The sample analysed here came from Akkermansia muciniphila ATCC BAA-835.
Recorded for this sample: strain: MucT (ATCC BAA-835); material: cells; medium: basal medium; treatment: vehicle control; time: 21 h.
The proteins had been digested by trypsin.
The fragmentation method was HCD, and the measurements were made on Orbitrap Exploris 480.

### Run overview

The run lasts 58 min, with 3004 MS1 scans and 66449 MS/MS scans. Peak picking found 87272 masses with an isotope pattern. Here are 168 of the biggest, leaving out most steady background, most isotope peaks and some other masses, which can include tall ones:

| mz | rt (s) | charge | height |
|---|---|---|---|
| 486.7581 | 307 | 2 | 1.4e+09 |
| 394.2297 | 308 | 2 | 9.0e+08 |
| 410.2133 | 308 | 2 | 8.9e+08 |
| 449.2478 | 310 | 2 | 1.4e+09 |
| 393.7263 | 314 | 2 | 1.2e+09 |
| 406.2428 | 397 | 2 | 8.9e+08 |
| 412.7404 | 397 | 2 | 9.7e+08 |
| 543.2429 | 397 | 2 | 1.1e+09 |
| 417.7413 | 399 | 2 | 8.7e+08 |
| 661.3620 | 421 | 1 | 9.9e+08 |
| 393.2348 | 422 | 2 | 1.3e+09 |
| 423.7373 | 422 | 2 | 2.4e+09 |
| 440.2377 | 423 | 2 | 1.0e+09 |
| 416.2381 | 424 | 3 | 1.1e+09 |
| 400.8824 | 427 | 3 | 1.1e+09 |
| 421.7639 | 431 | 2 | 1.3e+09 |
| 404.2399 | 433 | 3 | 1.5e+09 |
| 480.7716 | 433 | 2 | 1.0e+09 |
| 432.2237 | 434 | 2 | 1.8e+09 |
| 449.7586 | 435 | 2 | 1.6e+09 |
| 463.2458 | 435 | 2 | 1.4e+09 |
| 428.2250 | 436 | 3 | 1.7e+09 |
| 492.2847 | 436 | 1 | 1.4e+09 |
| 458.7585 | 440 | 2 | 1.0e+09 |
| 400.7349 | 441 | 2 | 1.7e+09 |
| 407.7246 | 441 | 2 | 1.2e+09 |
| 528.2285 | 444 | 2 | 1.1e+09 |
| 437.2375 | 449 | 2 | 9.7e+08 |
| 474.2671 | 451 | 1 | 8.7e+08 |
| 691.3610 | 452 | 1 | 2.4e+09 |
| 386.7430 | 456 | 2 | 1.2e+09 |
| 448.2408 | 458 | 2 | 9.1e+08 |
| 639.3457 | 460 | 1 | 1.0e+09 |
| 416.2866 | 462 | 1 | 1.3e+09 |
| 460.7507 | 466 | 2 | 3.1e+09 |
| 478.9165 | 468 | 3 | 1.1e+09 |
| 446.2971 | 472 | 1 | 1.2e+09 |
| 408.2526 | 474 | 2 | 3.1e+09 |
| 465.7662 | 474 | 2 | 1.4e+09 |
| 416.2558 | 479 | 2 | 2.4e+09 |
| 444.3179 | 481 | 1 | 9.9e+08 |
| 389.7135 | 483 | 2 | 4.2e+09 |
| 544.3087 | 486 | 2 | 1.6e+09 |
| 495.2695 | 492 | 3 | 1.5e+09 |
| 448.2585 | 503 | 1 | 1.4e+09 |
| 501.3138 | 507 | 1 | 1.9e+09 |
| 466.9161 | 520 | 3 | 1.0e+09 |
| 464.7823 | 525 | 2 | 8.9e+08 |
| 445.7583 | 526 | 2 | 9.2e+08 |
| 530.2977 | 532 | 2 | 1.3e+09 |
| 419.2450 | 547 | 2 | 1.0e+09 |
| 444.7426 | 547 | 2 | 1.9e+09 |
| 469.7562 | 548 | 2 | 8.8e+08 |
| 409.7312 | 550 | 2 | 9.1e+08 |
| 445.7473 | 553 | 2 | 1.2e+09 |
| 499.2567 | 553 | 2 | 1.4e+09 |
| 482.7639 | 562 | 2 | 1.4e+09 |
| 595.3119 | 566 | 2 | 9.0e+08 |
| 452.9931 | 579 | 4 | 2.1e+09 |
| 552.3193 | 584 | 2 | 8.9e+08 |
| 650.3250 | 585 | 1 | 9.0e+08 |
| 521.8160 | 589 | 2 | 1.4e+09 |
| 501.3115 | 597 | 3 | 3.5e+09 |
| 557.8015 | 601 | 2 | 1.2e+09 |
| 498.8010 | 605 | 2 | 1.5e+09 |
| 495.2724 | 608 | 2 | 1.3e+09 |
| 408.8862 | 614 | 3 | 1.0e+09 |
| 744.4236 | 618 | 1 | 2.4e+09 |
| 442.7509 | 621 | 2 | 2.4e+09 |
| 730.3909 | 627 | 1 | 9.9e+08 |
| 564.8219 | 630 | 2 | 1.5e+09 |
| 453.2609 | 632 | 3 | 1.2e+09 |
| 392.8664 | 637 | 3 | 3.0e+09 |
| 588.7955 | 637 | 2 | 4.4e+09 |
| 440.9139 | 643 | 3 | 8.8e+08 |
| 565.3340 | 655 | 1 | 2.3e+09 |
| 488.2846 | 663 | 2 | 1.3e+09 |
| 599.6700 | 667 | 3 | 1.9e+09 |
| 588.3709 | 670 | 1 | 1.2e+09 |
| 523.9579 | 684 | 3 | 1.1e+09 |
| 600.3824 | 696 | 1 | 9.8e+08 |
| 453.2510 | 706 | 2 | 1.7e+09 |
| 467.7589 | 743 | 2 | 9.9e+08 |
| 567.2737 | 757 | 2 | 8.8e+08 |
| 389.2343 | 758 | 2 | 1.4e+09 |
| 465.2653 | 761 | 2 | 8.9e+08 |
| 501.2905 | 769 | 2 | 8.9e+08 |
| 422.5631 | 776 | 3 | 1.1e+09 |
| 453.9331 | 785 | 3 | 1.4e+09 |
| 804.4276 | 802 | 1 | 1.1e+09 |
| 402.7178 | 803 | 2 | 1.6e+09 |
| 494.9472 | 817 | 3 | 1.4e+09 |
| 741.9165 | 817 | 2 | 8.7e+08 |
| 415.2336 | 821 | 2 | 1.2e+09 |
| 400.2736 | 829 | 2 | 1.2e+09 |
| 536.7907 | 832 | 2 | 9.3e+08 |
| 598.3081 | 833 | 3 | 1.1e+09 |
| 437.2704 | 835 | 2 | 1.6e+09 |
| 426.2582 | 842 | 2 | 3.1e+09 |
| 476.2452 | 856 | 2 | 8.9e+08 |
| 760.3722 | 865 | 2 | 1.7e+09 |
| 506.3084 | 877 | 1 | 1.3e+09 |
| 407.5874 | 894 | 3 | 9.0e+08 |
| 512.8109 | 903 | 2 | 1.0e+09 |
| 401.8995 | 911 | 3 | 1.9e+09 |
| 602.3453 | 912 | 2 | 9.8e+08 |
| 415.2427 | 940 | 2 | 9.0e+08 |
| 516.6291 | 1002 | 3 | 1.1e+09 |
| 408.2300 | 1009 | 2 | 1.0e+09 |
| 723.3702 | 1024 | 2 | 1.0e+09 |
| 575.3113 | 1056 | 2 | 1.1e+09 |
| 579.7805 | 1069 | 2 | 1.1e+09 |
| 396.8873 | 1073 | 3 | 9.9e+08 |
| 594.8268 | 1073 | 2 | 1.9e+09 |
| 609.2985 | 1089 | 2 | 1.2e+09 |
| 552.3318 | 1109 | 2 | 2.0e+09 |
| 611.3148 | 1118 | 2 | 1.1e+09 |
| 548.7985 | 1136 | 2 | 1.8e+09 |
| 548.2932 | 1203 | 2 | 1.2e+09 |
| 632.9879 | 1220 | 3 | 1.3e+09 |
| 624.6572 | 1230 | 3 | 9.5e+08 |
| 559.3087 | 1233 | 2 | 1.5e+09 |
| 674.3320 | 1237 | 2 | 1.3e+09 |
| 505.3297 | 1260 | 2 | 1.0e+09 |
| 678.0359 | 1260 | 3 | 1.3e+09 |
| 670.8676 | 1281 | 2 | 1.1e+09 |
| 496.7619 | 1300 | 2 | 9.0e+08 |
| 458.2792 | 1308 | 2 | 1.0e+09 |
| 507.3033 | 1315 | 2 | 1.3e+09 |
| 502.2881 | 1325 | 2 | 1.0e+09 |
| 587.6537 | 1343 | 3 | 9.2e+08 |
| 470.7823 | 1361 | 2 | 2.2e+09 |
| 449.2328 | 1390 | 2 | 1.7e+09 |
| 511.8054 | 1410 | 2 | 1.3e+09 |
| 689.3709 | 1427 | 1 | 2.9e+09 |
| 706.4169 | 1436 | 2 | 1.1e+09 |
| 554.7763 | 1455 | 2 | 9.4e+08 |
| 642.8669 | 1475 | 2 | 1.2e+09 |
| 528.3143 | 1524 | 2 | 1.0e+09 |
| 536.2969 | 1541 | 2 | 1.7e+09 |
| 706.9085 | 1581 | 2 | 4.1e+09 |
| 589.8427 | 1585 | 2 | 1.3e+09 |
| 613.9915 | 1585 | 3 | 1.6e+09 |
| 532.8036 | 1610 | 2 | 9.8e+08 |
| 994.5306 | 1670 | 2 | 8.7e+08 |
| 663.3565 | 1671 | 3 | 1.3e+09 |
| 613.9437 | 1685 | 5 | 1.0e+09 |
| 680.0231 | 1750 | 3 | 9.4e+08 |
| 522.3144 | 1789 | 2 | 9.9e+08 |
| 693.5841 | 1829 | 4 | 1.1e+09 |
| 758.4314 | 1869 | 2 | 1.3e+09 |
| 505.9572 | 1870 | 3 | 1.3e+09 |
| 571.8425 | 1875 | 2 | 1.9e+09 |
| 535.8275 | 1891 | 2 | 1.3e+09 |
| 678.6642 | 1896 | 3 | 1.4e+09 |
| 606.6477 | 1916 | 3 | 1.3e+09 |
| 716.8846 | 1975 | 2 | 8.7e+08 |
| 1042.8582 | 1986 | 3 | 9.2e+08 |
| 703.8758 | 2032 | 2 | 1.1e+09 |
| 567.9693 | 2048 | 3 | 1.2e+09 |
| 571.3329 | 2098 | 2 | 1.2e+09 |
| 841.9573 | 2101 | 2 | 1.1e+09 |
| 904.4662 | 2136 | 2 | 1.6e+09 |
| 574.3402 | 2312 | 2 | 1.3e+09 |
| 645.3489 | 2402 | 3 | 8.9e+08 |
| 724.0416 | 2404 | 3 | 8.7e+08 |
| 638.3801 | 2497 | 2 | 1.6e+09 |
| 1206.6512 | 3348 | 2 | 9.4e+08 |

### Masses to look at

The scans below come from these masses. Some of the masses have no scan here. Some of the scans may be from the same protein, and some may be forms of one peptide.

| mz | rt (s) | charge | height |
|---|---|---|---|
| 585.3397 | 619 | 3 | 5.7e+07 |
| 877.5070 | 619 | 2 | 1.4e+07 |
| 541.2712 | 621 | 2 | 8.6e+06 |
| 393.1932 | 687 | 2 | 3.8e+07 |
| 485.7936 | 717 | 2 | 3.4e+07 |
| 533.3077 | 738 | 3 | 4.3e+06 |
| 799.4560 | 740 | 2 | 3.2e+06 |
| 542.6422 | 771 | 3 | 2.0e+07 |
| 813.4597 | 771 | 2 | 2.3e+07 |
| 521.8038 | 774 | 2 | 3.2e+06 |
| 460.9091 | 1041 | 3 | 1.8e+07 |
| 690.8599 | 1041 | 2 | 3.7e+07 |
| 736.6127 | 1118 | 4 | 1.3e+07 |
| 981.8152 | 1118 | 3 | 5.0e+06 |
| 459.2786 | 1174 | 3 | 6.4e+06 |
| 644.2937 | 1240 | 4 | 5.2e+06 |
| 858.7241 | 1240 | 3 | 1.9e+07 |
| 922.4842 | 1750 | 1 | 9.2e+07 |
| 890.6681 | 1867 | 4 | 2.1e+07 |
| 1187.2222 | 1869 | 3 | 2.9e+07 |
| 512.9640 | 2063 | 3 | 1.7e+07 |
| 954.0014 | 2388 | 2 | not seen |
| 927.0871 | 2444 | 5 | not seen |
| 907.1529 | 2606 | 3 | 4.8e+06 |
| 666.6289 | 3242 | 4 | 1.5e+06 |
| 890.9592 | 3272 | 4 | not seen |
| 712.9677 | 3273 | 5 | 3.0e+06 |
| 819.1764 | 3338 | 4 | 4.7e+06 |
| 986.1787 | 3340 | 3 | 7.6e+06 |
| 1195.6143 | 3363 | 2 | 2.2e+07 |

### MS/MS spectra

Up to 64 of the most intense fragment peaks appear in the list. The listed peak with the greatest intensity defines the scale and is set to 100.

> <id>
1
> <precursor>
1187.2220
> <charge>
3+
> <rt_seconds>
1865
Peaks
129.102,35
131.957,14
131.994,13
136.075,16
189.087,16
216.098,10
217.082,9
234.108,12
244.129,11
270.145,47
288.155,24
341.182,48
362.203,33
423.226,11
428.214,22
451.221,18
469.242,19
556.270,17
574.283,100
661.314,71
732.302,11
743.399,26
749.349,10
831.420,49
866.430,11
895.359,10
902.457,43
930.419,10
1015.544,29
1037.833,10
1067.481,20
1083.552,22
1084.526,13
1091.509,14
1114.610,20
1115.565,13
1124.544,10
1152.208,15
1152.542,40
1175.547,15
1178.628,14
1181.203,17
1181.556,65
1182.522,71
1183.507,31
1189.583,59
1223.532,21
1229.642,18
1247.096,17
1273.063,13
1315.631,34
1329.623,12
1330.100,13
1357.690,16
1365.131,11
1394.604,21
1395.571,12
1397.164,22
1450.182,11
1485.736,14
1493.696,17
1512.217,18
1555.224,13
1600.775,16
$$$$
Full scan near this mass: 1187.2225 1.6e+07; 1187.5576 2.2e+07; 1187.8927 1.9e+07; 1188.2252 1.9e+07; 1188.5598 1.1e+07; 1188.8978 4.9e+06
Leading candidate: TSVYSTQYHDPDTGYIMDKQDVLAGLSPDKQS - 99%
From: Uncharacterized protein (Amuc_0536, B2UP04)
Ions assigned: y5 574.283, b10 1182.522, y6 661.314, precursor-NH3+++ 1181.556, y22++ 1189.583, y8 831.420, int. PDK 341.182, b3-H2O 270.145, y9 902.457, y24++ 1315.631, y3 362.203, y10 1015.544, y14++ 743.399, b3 288.155, y20++ 1083.552, y25++ 1397.164, int. SPDK 428.214, b12 1394.604, b21++ 1223.532, y11 1114.610, b9 1067.481, int. PDKQ 469.242, b4 451.221, y12 1229.642, y23++ 1247.096, b27++ 1493.696, y5-H2O 556.270, b2 189.087, y13 1357.690, imm. Y 136.075, y29+++ 1091.509, b22++ 1273.063, y28++ 1555.224, y2 234.108, b23++ 1329.623, b24++ 1365.131, b26++ 1450.182, int. DK 244.129, y16++ 866.430, a4 423.226, y2-H2O 216.098, b7-H2O 749.349, b8 930.419, y2-NH3 217.082

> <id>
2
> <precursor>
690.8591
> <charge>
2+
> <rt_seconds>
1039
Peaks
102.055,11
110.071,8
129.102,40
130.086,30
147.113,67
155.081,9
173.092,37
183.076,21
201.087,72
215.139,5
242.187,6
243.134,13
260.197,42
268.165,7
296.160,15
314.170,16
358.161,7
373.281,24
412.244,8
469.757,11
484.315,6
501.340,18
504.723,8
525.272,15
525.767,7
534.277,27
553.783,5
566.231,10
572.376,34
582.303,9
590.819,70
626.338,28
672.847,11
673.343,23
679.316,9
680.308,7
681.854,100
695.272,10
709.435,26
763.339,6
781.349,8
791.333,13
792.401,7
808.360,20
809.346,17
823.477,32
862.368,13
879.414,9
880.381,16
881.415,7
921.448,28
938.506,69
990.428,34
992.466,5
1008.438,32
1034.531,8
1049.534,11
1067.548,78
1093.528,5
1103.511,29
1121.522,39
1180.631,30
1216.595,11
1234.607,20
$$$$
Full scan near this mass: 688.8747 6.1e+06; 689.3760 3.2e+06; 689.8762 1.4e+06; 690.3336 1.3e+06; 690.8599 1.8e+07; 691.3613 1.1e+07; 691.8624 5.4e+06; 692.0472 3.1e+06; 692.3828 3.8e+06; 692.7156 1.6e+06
Leading candidate: EALEDNHAQLLK - 99%
From: Uncharacterized protein (Amuc_1485, B2UL34)
Ions assigned: precursor-H2O++ 681.854, y9 1067.548, b2 201.087, y10++ 590.819, y8 938.506, y1 147.113, y2 260.197, y1-H2O 129.102, b10 1121.522, a2 173.092, b9-H2O 990.428, y5 572.376, b9 1008.438, y7 823.477, y1-NH3 130.086, y10 1180.631, b10-H2O 1103.511, y11++ 626.338, y9++ 534.277, y6 709.435, y3 373.281, b2-H2O 183.076, b11 1234.607, y4 501.340, b7 809.346, b8 880.381, b3 314.170, b3-H2O 296.160, y9-H2O++ 525.272, int. LE 243.134, b7-H2O 791.333, b8-H2O 862.368, a1 102.055, y8++ 469.757, y9-H2O 1049.534, b11-H2O 1216.595, y10-NH3++ 582.303, y7++ 412.244, b9++ 504.723, a7 781.349, imm. H 110.071, y9-NH3++ 525.767, int. LED 358.161, y2-H2O 242.187, y4-NH3 484.315, a10 1093.528, int. LE-CO 215.139

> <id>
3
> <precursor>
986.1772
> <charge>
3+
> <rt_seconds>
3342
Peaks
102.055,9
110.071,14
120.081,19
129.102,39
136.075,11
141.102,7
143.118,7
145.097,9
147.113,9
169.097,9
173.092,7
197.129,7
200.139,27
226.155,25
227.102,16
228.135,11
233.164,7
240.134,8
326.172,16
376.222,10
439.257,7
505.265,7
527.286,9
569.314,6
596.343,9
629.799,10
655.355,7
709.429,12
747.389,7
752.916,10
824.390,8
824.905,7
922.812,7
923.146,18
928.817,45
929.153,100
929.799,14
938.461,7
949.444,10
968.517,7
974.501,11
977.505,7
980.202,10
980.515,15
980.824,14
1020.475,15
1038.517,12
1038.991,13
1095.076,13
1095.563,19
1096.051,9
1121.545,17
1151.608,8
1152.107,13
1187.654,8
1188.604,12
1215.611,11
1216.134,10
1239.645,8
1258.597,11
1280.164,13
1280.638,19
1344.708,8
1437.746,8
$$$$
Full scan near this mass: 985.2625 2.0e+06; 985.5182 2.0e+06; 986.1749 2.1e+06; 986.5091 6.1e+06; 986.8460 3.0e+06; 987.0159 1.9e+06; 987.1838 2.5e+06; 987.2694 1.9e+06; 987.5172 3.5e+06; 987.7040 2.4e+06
Leading candidate: TAPKEQLLSLLDIFEHTASDLEETQK - 99%
From: Uncharacterized protein (Amuc_1485, B2UL34)
Ions assigned: y24+++ M+1 929.153, y24+++ 928.817, y1-H2O 129.102, imm. F 120.081, y10 1121.545, y9 1020.475, precursor-NH3+++ 980.515, imm. H 110.071, y20++ M+1 1152.107, y22++ 1280.164, y18++ 1038.517, int. PKEQLL 709.429, y11 1258.597, y21++ 1215.611, y11++ 629.799, y8 949.444, y3 376.222, imm. E 102.055, y1 147.113, int. PKEQL 596.343, a2 145.097, b5 527.286, y20++ 1151.608, y14++ 824.390, y4 505.265, y16++ 938.461, y6 747.389, b2 173.092

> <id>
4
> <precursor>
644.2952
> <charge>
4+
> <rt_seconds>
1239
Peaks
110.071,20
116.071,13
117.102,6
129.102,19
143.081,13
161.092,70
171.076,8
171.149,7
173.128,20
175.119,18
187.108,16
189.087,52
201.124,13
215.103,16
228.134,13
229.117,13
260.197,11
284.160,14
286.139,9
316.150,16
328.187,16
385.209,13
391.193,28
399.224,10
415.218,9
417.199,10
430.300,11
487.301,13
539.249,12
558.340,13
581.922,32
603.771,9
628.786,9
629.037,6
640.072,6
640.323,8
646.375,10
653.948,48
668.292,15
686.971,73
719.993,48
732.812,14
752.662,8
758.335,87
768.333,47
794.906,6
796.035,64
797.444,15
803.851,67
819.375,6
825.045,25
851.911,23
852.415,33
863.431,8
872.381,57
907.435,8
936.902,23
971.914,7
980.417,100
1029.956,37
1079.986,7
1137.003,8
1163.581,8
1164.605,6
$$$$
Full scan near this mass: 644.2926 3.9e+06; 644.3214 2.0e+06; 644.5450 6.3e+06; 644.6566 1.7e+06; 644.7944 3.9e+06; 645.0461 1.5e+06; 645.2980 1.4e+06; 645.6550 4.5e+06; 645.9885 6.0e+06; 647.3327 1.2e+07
Leading candidate: TSLDVVSEHAAEEESARQEDSER - 99%
From: Uncharacterized protein (Amuc_1485, B2UL34)
Ions assigned: y17++ 980.417, y20+++ 758.335, y18+++ 686.971, a2 161.092, y14++ 803.851, y21+++ 796.035, y15++ 872.381, b2 189.087, y17+++ 653.948, y19+++ 719.993, y13++ 768.333, y18++ 1029.956, y15+++ 581.922, y3 391.193, y22+++ 825.045, y16++ 936.902, imm. H 110.071, int. SL-CO 173.128, y1 175.119, int. SLD 316.150, int. DV 215.103, int. VS 187.108, int. LDV 328.187, y11++ 668.292, b3-H2O 284.160, y12++ 732.812, int. AA 143.081, int. LD 229.117, int. SL 201.124, y9++ 539.249, b4 417.199, y10++ 603.771, int. SLDV 415.218, y20++ 1137.003, b2-H2O 171.076, y17-NH3++ 971.914, b16-H2O++ 819.375

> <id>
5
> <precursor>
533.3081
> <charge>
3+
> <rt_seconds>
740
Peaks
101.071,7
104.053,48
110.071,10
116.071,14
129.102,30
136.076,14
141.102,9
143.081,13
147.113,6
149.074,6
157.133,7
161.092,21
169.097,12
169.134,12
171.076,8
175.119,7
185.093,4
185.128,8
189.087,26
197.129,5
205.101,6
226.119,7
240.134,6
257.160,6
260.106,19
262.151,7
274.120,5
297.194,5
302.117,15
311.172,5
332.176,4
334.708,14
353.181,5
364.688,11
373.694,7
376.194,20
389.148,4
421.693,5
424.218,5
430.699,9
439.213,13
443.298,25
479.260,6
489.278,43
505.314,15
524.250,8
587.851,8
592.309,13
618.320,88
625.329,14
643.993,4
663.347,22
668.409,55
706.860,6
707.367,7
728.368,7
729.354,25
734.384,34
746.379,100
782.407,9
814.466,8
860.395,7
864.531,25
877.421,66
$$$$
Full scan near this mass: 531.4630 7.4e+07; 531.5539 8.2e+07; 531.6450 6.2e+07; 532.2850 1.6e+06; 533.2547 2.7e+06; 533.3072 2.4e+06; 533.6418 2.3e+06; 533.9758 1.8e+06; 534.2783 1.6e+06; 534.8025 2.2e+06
Leading candidate: APSPAPAAAPVPQPAKK - 99%
From: Uncharacterized protein (Amuc_1485, B2UL34)
Ions assigned: y6 668.409, b9 734.384, y1-H2O 129.102, y8 864.531, y4 443.298, b8 663.347, y6++ 334.708, b7 592.309, b2 169.097, a2 141.102, y12++ 587.851, imm. Q 101.071, int. APA 240.134, y1 147.113, int. PAPAAA 479.260, int. PAK 297.194, int. APAA 311.172, b4 353.181, b5 424.218
Likely co-fragmented peptide: STMQELNSR [z=2] - y1 175.119, b2 189.087, y2 262.151, y3 376.194, y4 489.278, y5 618.320, y6 746.379, y7 877.421

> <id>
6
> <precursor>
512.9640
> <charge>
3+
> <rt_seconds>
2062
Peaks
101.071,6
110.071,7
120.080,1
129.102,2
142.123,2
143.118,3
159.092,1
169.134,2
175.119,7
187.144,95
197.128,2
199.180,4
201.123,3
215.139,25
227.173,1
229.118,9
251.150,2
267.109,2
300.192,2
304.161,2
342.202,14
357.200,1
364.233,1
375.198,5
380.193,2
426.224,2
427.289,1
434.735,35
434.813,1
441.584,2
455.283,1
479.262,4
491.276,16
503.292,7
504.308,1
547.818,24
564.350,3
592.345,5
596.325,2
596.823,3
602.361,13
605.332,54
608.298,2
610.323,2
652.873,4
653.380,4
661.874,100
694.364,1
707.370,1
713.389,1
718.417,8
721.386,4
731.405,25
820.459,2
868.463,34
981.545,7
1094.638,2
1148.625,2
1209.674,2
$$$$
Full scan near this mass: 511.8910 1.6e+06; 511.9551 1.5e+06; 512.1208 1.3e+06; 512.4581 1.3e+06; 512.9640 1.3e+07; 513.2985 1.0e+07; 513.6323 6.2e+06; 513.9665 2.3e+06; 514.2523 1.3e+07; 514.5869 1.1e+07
Leading candidate: TLIDLLHEVKAER - 99%
From: Uncharacterized protein (Amuc_0536, B2UP04)
Ions assigned: y11++ 661.874, a2 187.144, y10++ 605.332, y7++ 434.735, y7 868.463, b2 215.139, y6 731.405, y9++ 547.818, y8++ 491.276, int. LID 342.202, y5 602.361, int. ID 229.118, y12++ 718.417, y4 503.292, y1 175.119, y8 981.545, imm. H 110.071, y3 375.198, int. DLLH 479.262, y11-H2O++ M+1 653.380, int. LI-CO 199.180, y11-H2O++ 652.873, int. ID-CO 201.123, y10-NH3++ 596.823, int. HE 267.109, y11+++ 441.584, int. LH 251.150, y10-H2O++ 596.325, y9 1094.638, y2 304.161, b2-H2O 197.128, y7-NH3++ 426.224, int. LHE 380.193, int. LLH 364.233, int. LIDL 455.283, y6-H2O 713.389, y6-H2O++ 357.200, int. LI 227.173

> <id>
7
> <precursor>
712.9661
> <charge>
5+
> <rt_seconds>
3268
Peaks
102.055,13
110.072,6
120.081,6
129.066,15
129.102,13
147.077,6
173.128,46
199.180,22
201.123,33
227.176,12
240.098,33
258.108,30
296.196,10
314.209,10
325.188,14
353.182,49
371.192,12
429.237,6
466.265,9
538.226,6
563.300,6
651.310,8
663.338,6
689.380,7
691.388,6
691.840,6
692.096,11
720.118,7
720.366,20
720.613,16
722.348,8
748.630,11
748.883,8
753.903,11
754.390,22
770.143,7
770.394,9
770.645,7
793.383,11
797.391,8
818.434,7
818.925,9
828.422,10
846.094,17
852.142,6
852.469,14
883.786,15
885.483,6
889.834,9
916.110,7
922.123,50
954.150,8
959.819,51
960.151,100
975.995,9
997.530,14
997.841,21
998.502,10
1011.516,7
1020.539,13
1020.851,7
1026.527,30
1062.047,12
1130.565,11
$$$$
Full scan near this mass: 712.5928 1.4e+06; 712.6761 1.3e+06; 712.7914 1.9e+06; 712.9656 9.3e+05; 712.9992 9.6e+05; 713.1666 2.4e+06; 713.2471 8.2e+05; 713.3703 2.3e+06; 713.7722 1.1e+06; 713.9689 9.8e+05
Leading candidate: EQLLSLLDIFEHTASDLEETQKSIEKEKMR - 90%
From: Uncharacterized protein (Amuc_1485, B2UL34)
Ions assigned: y24+++ M+1 960.151, y24+++ 959.819, y23+++ 922.123, b3-H2O 353.182, int. LS-CO 173.128, b2-H2O 240.098, int. LS 201.123, y26+++ 1026.527, b2 258.108, int. LL-CO 199.180, y21+++ 846.094, y22+++ 883.786, y8 1020.539, a1 102.055, b3 371.192, int. LL 227.176, y18++ 1062.047, y12++ 753.903, y19++ 1130.565, int. LLS-H2O 296.196, int. LLS 314.209, b13++ 770.394, y16++ 975.995, b4-H2O 466.265, y11++ 689.380, y13++ 818.434, y17++ 1011.516, imm. F 120.081, imm. H 110.072, int. SLLD 429.237, y5 691.388, y4 563.300
Likely co-fragmented peptide: HAEEALAAVLESIKEGVKESGKVQIIGFGTFATK [z=5] - b5 538.226, b6 651.310, b7 722.348, b8 793.383

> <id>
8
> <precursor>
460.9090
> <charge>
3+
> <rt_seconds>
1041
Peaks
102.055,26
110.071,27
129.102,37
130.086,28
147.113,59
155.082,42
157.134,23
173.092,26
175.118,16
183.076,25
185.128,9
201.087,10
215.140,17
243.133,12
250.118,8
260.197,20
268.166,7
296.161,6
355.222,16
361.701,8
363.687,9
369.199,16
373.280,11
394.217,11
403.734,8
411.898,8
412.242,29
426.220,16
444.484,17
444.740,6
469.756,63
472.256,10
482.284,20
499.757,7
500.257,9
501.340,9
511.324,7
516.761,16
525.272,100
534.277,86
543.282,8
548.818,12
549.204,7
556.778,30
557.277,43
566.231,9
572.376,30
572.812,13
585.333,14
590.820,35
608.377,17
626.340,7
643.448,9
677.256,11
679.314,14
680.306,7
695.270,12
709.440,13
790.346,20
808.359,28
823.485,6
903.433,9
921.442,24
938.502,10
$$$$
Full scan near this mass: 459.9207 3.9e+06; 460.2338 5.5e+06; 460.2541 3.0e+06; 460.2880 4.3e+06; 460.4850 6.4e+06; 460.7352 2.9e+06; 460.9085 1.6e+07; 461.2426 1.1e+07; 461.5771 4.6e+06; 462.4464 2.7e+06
The same neutral mass as scan 2, at another charge and at about the same time. Shared peaks include scan 2's y6, y7, y7++, y8, y8++, y9++, y10++ and y11++.
Leading candidate: EALEDNHAQLLK - 99%
From: Uncharacterized protein (Amuc_1485, B2UL34)
Ions assigned: y9-H2O++ 525.272, y9++ 534.277, y8++ 469.756, y1 147.113, y1-H2O 129.102, y10++ 590.820, y5 572.376, y7++ 412.242, y1-NH3 130.086, imm. H 110.071, a2 173.092, a1 102.055, b2-H2O 183.076, int. AL-CO 157.134, y2 260.197, int. LE-CO 215.140, y6++ 355.222, y6 709.440, int. LE 243.133, y10+++ 394.217, y3 373.280, b2 201.087, y8 938.502, int. AL 185.128, y4 501.340, y7-NH3++ 403.734, y11++ 626.340, b3-H2O 296.161, y7 823.485

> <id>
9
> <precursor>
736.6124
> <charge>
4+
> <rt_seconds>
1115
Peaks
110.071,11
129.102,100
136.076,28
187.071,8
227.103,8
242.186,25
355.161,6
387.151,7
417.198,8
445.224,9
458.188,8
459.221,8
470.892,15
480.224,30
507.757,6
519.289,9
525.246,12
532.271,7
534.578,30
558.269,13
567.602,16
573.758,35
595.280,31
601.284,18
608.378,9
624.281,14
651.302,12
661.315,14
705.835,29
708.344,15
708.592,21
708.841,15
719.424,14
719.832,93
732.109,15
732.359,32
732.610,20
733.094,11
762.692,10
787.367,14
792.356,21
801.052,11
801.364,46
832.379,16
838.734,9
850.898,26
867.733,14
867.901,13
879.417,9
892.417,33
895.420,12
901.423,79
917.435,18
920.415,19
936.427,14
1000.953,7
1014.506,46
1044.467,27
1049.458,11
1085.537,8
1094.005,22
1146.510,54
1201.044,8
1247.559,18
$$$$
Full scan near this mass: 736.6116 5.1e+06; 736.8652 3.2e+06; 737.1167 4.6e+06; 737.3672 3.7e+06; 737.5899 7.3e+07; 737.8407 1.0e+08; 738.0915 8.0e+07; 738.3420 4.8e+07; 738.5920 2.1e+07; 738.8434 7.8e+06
Leading candidate: LKTSLDVVSEHAAEEESARQEDSERK - 90%
From: Uncharacterized protein (Amuc_1485, B2UL34)
Ions assigned: y1-H2O 129.102, y24+++ 901.423, precursor-NH3++++ 732.359, y18++ 1044.467, b2 242.186, y19++ 1094.005, y25++++ M+1 708.592, precursor-NH3++++ M+1 732.610, y14++ 832.379, y25++++ M+2 708.841, y25++++ 708.344, precursor-H2O++++ 732.109, y23+++ 867.733, y16++ 936.427, y15++ 867.901, imm. H 110.071, y20+++ 762.692, y22+++ 838.734, y4 519.289, int. TSLD 417.198, y21++ 1201.044, y17++ 1000.953
Likely co-fragmented peptide: GVNRHESHPETGHYVTPEQMEEEVR [z=4] - y4 532.271, y5 661.315, y6 792.356, b8 917.435, y7 920.415, y8 1049.458, y9 1146.510, y10 1247.559

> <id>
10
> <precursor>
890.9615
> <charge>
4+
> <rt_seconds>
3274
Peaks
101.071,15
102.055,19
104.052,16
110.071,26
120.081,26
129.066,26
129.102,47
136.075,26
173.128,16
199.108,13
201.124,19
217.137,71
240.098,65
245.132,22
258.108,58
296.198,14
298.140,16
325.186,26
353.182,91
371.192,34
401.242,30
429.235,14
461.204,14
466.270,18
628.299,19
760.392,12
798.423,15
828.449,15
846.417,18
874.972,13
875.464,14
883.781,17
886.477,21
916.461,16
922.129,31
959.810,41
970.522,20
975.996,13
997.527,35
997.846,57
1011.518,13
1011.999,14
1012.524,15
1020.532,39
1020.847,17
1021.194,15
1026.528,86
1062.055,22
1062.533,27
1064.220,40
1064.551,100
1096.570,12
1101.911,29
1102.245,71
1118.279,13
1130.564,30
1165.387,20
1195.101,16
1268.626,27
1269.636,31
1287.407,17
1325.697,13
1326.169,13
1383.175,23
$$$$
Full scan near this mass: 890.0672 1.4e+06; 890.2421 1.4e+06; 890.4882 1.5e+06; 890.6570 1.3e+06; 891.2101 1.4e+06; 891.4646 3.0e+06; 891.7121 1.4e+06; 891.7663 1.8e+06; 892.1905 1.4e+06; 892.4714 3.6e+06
The same neutral mass as scan 7, in a different charge state and at about the same time. Recurring here: scan 7's y16++, y17++, y18++, y19++, y22+++, y23+++, y24+++ and y26+++.
Leading candidate: EQLLSLLDIFEHTASDLEETQKSIEKEKMR - 99%
From: Uncharacterized protein (Amuc_1485, B2UL34)
Ions assigned: y27+++ M+1 1064.551, b3-H2O 353.182, y26+++ 1026.528, y28+++ M+1 1102.245, b2-H2O 240.098, b2 258.108, y24+++ 959.810, y27+++ 1064.220, y8 1020.532, y25+++ 997.527, b3 371.192, y23+++ 922.129, y19++ 1130.564, y28+++ 1101.911, y21++ 1268.626, imm. H 110.071, imm. F 120.081, y18++ 1062.055, a1 102.055, int. LS 201.124, b4-H2O 466.270, y22+++ 883.781, int. LS-CO 173.128, y20++ 1195.101, imm. M 104.052, imm. Q 101.071, int. SLLD 429.235, y16++ 975.996, y14++ 874.972, y17++ 1011.518

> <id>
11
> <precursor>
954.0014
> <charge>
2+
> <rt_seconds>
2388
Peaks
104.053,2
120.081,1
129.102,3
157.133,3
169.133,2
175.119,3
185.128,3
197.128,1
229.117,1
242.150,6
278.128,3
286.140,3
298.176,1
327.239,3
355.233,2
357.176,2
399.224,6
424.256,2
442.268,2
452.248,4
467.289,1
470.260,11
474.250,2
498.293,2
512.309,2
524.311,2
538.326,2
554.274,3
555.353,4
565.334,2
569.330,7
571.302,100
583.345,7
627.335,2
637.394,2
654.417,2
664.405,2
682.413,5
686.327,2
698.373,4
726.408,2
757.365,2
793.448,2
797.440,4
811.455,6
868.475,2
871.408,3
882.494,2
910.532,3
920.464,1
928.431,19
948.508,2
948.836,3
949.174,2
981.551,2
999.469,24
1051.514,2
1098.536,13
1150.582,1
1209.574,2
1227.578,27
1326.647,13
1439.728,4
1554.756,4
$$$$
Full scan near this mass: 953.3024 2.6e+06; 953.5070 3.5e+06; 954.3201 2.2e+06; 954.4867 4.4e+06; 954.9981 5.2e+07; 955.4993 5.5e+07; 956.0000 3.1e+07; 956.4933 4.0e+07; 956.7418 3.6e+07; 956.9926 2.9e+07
Leading candidate: VQELVEAASGHKSPLEGR - 90%
From: P-type Zn(2+) transporter (ziaA, A0A6N2VBW6)
Ions assigned: b4 470.260, b5 569.330, b6 698.373, b4-H2O 452.248, y1 175.119, b3 357.176, a4 442.268
Likely co-fragmented peptide: ALGLDLVEVAGNADPPVCR [z=2] - b2 185.128, b3 242.150, y2 278.128, b4 355.233, y4 474.250, y5 571.302, b6 583.345, b7 682.413, y6 686.327, y7 757.365, b8 811.455, y8 871.408, y9 928.431, y10 999.469, y11 1098.536, y12 1227.578, y13 1326.647, y14 1439.728, y15 1554.756

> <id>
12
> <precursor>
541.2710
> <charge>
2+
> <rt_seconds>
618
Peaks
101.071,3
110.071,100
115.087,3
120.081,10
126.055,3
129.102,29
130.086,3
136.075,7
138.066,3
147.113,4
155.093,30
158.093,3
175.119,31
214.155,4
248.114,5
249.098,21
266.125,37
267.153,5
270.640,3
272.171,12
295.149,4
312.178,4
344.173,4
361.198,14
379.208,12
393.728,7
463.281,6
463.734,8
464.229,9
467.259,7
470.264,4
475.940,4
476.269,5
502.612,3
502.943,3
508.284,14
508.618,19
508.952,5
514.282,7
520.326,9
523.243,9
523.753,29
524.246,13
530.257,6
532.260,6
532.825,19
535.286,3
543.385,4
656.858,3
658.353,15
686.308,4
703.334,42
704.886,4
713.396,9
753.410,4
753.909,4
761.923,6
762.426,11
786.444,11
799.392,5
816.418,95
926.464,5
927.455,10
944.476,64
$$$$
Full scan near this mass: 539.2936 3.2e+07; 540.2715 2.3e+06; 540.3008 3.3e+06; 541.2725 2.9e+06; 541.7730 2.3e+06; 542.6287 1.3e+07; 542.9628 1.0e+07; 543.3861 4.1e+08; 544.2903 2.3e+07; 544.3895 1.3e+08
Leading candidate: HQLYPMHR - 99%
From: Uncharacterized protein (Amuc_0536, B2UP04)
Ions assigned: imm. H 110.071, y6 816.418, y7 944.476, y5 703.334, b2 266.125, y1 175.119, b2-NH3 249.098, b3-H2O 361.198, b3 379.208, y7-NH3 927.455, y7-NH3++ 464.229, y4-NH3 523.243, imm. Y 136.075, b2-H2O 248.114, y6-NH3 799.392, y2 312.178, y5-NH3 686.308, y2-NH3 295.149, y4++ 270.640, y1-NH3 158.093, imm. Q 101.071

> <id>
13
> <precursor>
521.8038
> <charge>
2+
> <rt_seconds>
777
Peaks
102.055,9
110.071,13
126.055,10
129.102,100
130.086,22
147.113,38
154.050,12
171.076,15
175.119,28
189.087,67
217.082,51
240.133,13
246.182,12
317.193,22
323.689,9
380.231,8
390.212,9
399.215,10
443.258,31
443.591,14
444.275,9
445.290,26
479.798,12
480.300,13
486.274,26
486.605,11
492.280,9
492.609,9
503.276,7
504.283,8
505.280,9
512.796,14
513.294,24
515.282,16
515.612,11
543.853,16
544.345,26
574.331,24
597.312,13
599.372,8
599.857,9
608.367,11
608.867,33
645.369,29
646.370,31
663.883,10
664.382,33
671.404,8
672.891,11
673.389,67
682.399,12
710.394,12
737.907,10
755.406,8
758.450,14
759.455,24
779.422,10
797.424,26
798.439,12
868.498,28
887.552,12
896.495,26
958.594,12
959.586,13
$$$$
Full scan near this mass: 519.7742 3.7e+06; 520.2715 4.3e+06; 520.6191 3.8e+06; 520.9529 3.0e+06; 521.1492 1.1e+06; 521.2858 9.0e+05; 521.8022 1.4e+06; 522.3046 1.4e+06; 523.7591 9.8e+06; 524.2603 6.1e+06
Leading candidate: unidentified

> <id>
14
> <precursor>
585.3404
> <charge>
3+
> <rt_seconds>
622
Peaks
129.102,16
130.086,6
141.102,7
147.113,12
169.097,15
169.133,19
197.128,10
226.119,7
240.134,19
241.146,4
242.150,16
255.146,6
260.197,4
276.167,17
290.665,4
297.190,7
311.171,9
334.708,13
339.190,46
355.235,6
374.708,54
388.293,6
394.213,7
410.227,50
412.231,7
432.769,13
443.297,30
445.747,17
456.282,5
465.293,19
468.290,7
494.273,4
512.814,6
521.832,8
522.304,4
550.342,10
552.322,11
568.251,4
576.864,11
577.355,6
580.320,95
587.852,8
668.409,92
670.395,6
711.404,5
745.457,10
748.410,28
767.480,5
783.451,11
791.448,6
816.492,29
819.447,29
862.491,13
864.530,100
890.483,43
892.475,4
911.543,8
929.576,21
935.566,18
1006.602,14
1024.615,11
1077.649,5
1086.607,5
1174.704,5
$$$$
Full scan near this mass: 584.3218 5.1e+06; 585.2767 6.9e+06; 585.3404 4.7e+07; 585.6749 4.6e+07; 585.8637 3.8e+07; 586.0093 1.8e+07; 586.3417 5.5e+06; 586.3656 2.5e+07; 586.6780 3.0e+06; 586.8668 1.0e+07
Against scan 5, this peptide measures about 156.10 Da heavier. Shared peaks include that scan's y1, y4, y6, y6++, y8 and y12++. Moved by the same mass: that scan's b5 to 580.320 (b6 here), b7 to 748.410 (b8 here), b8 to 819.447 (b9 here), b9 to 890.483 (b10 here).
Leading candidate: RAPSPAPAAAPVPQPAKK - 99%
From: Uncharacterized protein (Amuc_1485, B2UL34)
Ions assigned: y8 864.530, b6 580.320, y6 668.409, b8++ 374.708, b9++ 410.227, b7++ 339.190, b10 890.483, y4 443.297, b9 819.447, b8 748.410, int. APA 240.134, int. PV-CO 169.133, y9 935.566, b10++ 445.747, y1-H2O 129.102, int. AP 169.097, y10 1006.602, y8++ 432.769, a10 862.491, y6++ 334.708, y1 147.113, a6 552.322, int. PV 197.128, int. APAA 311.171, y12++ 587.852, int. PAK 297.190, int. AP-CO 141.102, y9++ 468.290, b4 412.231, int. PQ 226.119, y1-NH3 130.086, b5++ 255.146, a9 791.448, y11 1077.649, b12 1086.607, y7 767.480, y12 1174.704, b6++ 290.665, int. PQPAK 522.304, b11++ 494.273
Likely co-fragmented peptide: AGILANKDKIK [z=2] - b3 242.150, y2 260.197, b4 355.235, y3 388.293, y6 745.457, y7 816.492, y8 929.576, b10 1024.615

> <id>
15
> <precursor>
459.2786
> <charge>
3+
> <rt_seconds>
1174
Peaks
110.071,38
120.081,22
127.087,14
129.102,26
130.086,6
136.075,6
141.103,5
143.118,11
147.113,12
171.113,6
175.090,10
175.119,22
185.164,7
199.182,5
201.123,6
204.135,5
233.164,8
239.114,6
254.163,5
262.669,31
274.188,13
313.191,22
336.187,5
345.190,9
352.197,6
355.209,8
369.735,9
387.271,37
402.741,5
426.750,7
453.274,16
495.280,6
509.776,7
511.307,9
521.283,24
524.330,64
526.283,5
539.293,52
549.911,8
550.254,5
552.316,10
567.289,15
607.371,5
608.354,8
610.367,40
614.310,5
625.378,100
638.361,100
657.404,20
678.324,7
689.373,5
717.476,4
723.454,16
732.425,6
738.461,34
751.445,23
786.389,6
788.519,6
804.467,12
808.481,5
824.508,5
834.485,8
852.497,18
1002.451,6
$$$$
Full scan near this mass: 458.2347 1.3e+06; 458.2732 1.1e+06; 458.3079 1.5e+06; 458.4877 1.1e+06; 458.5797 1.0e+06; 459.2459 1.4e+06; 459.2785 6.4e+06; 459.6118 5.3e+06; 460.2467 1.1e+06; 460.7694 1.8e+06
Leading candidate: RPTPSVITHLVR - 99%
From: Multidrug-efflux transporter (Amuc_2036, B2UP75)
Ions assigned: y5 625.378, b6 638.361, y4 524.330, b5 539.293, y11++ 610.367, imm. H 110.071, y3 387.271, y6 738.461, y4++ 262.669, b5-H2O 521.283, b7 751.445, y1 175.119, y5++ 313.191, b8 852.497, a7 723.454, precursor-H2O+++ 453.274, y2 274.188, y6++ 369.735, y9++ 511.307, b3 355.209, y5-NH3 608.354, b8-H2O 834.485, b8++ 426.750, b9++ 495.280, int. ITH 352.197, int. TH 239.114, b2 254.163, y5-H2O 607.371

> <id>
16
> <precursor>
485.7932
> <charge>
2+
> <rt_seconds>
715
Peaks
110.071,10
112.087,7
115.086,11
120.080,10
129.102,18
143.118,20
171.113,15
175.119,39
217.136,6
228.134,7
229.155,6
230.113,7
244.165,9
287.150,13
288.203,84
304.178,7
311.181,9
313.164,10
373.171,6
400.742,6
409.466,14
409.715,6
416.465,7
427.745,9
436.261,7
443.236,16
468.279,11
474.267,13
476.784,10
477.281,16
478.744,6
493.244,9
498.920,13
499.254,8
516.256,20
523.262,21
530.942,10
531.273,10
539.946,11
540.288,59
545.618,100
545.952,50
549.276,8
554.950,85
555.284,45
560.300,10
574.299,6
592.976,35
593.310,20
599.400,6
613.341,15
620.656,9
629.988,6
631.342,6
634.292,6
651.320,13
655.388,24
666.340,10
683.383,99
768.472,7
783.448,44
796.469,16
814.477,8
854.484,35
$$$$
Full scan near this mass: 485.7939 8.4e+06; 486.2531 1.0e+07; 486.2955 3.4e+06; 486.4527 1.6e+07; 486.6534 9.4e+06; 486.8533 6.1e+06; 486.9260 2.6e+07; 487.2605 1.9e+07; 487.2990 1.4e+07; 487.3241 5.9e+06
Leading candidate: VAGIRGEIR - 90%
From: Uncharacterized protein (Amuc_1485, B2UL34)
Ions assigned: b7 683.383, y2 288.203, y7-NH3 783.448, y1 175.119, y8-NH3 854.484, a7 655.388, a2 143.118, precursor-NH3++ 477.281, b8 796.469, b2 171.113, y5-NH3 613.341, y4 474.267, precursor-H2O++ 476.784, y8-NH3++ 427.745, b3 228.134, imm. R-NH3 112.087, a8 768.472, y8++ 436.261, y7++ 400.742

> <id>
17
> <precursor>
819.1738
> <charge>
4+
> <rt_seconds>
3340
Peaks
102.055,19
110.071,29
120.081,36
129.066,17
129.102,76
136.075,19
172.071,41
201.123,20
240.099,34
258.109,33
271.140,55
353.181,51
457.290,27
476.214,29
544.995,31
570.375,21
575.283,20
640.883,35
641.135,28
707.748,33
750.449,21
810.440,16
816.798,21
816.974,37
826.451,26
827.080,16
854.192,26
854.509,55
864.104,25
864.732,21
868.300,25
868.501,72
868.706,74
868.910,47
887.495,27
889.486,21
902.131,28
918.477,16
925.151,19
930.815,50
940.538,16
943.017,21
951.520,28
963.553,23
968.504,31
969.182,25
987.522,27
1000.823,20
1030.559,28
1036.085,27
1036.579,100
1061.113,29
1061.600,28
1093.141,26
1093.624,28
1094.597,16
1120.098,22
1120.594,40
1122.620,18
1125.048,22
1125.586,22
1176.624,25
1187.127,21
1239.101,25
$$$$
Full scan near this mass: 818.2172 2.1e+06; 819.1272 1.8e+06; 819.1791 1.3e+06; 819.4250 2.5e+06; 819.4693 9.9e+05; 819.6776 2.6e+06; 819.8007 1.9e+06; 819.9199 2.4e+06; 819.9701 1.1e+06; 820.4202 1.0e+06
Against scan 7, the neutral mass is about 287.13 Da lighter. The peaks in common include that scan's b2. Shifted by that mass, divided by the ion's charge: scan 7's y18++ to 918.477 (y16++ here), y24+++ to 864.104 (y22+++ here), y26+++ to 930.815 (y24+++ here).
Leading candidate: EQLLSLLDIFEHTASDLEETQKSIEKEK - 90%
From: Uncharacterized protein (Amuc_1485, B2UL34)
Ions assigned: y1-H2O 129.102, b3-H2O 353.181, y24+++ 930.815, imm. F 120.081, b2-H2O 240.099, b2 258.109, y25+++ 968.504, imm. H 110.071, y21++ 1239.101, y22+++ 864.104, y19++ 1125.048, a1 102.055, y16++ 918.477

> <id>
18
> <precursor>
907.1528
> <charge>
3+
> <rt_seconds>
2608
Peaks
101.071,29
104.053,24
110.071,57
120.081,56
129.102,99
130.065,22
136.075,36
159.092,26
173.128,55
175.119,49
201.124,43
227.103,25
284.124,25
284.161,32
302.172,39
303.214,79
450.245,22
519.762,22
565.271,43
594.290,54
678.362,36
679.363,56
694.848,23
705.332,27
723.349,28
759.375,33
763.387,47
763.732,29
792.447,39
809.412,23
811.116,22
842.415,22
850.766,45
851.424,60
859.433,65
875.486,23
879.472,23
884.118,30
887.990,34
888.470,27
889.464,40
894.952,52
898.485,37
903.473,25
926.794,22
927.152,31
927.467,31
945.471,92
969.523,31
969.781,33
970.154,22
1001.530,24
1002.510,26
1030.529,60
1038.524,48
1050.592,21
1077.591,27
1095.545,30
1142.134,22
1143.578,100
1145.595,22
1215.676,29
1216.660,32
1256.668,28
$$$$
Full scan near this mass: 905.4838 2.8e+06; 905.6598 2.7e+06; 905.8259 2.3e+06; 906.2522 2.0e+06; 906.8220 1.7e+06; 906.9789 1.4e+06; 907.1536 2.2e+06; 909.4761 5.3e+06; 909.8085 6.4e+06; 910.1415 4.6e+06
Leading candidate: unidentified

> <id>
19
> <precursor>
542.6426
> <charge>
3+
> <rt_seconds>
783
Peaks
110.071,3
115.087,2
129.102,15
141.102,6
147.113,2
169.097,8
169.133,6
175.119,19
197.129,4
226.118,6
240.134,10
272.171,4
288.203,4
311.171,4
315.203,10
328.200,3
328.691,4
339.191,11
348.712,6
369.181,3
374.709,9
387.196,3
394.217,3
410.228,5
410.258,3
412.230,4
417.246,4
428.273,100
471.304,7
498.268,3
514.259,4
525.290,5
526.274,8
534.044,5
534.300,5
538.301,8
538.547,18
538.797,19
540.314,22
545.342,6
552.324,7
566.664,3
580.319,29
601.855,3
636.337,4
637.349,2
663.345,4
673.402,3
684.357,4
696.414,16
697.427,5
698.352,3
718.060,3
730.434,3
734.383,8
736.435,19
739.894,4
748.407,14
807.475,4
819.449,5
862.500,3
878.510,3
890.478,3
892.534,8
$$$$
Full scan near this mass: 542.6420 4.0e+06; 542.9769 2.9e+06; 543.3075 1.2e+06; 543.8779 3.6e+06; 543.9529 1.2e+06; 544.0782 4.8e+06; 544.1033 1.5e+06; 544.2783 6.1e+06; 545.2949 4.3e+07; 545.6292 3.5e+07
Against scan 14, this peptide measures about 128.09 Da lighter. Shared peaks include scan 14's b6, b7++, b8, b8++, b9, b9++, b10 and y1. Shifted by that mass: that scan's y4 to 315.203 (y3 here), y6 to 540.314 (y5 here), y8 to 736.435 (y7 here), y9 to 807.475 (y8 here), y10 to 878.510 (y9 here).
Leading candidate: RAPSPAPAAAPVPQPAK - 99%
From: Uncharacterized protein (Amuc_1485, B2UL34)
Ions assigned: b6 580.319, y5 540.314, y7 736.435, y1-H2O 129.102, b8 748.407, b7++ 339.191, y3 315.203, int. APA 240.134, b8++ 374.709, a6 552.324, b9 819.449, b9++ 410.228, b4 412.230, int. APAA 311.171, y8 807.475, b10 890.478, y9 878.510, b4-H2O 394.217, y1 147.113

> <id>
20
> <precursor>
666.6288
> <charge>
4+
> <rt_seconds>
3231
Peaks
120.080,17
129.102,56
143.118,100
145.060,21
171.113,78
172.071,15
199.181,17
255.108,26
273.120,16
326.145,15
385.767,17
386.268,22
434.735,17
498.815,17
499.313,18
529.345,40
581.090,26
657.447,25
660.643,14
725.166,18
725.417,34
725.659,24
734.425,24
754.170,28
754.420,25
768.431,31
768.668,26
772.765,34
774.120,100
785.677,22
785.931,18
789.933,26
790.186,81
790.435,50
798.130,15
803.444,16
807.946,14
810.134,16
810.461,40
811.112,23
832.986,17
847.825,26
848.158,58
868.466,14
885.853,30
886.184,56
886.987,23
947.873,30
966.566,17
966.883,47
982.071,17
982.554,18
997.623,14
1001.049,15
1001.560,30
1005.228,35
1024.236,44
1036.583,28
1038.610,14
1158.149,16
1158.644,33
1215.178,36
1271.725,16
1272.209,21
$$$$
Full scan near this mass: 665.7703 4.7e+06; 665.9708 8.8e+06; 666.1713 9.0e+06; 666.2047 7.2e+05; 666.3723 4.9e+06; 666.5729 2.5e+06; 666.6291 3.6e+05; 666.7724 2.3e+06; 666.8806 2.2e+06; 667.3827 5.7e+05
Leading candidate: GNTAPFLAQVKTLIDLLHEVKAER - 90%
From: Uncharacterized protein (Amuc_0536, B2UP04)
Ions assigned: y20+++ 774.120, b3-H2O 255.108, y14++ 832.986, y17++ 982.071, imm. F 120.080, y7++ 434.735, b3 273.120, b4-H2O 326.145, b2 172.071, y18++ 1038.610, y7 868.466

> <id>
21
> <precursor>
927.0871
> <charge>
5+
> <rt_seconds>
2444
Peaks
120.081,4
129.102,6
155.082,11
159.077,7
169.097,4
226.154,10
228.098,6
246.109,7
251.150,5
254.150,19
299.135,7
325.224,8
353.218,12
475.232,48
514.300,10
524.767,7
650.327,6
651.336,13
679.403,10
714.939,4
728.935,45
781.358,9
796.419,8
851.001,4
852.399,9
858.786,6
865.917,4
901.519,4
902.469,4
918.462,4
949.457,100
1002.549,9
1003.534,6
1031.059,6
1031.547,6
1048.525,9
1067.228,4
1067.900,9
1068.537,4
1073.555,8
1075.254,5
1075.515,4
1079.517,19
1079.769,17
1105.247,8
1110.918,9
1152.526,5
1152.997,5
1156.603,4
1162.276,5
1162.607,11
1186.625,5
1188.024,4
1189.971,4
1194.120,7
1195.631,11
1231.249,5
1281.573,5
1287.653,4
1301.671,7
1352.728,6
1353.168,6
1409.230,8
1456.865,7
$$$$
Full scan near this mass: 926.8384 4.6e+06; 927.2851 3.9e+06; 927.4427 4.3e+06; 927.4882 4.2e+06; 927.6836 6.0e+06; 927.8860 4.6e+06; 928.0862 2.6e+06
Leading candidate: none found

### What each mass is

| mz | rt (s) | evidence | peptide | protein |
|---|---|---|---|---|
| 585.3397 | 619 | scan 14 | RAPSPAPAAAPVPQPAKK | Uncharacterized protein (B2UL34) |
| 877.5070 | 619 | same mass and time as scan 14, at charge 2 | RAPSPAPAAAPVPQPAKK | Uncharacterized protein (B2UL34) |
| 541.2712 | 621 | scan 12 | HQLYPMHR | Uncharacterized protein (B2UP04) |
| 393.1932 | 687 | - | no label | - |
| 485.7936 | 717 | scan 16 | VAGIRGEIR | Uncharacterized protein (B2UL34) |
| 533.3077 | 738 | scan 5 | APSPAPAAAPVPQPAKK | Uncharacterized protein (B2UL34) |
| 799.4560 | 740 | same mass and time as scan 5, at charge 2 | APSPAPAAAPVPQPAKK | Uncharacterized protein (B2UL34) |
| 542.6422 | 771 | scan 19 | RAPSPAPAAAPVPQPAK | Uncharacterized protein (B2UL34) |
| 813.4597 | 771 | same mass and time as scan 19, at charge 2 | RAPSPAPAAAPVPQPAK | Uncharacterized protein (B2UL34) |
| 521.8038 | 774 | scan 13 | no label | - |
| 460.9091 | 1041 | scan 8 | EALEDNHAQLLK | Uncharacterized protein (B2UL34) |
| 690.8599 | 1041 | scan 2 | EALEDNHAQLLK | Uncharacterized protein (B2UL34) |
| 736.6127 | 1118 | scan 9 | LKTSLDVVSEHAAEEESARQEDSERK | Uncharacterized protein (B2UL34) |
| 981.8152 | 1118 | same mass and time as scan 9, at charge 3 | LKTSLDVVSEHAAEEESARQEDSERK | Uncharacterized protein (B2UL34) |
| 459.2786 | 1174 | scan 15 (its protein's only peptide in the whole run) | RPTPSVITHLVR | Multidrug-efflux transporter (B2UP75) (rests on one peptide) |
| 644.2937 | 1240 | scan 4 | TSLDVVSEHAAEEESARQEDSER | Uncharacterized protein (B2UL34) |
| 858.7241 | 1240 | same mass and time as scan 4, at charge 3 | TSLDVVSEHAAEEESARQEDSER | Uncharacterized protein (B2UL34) |
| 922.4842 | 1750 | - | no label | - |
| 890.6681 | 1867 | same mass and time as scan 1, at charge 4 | TSVYSTQYHDPDTGYIMDKQDVLAGLSPDKQS | Uncharacterized protein (B2UP04) |
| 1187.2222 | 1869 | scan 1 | TSVYSTQYHDPDTGYIMDKQDVLAGLSPDKQS | Uncharacterized protein (B2UP04) |
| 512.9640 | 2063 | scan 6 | TLIDLLHEVKAER | Uncharacterized protein (B2UP04) |
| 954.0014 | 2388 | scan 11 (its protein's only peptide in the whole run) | VQELVEAASGHKSPLEGR | ziaA (rests on one peptide) |
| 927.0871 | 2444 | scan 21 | no label | - |
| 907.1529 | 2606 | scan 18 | no label | - |
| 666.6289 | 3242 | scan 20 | GNTAPFLAQVKTLIDLLHEVKAER | Uncharacterized protein (B2UP04) |
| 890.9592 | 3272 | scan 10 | EQLLSLLDIFEHTASDLEETQKSIEKEKMR | Uncharacterized protein (B2UL34) |
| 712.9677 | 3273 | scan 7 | EQLLSLLDIFEHTASDLEETQKSIEKEKMR | Uncharacterized protein (B2UL34) |
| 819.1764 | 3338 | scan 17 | EQLLSLLDIFEHTASDLEETQKSIEKEK | Uncharacterized protein (B2UL34) |
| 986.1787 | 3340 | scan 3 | TAPKEQLLSLLDIFEHTASDLEETQK | Uncharacterized protein (B2UL34) |
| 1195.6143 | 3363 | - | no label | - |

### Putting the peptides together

- Scans 1, 6, 12 and 20: 4 peptides of Uncharacterized protein (Amuc_0536, B2UP04). These scans cover residues 59-82, 167-174 and 228-259 of its 259 residues.
- Scans 2, 3, 4, 5, 7, 8, 9, 10, 14, 16, 17 and 19: 10 peptides of Uncharacterized protein (Amuc_1485, B2UL34). These scans cover residues 46-71, 113-124, 136-178 and 271-288 of its 334 residues.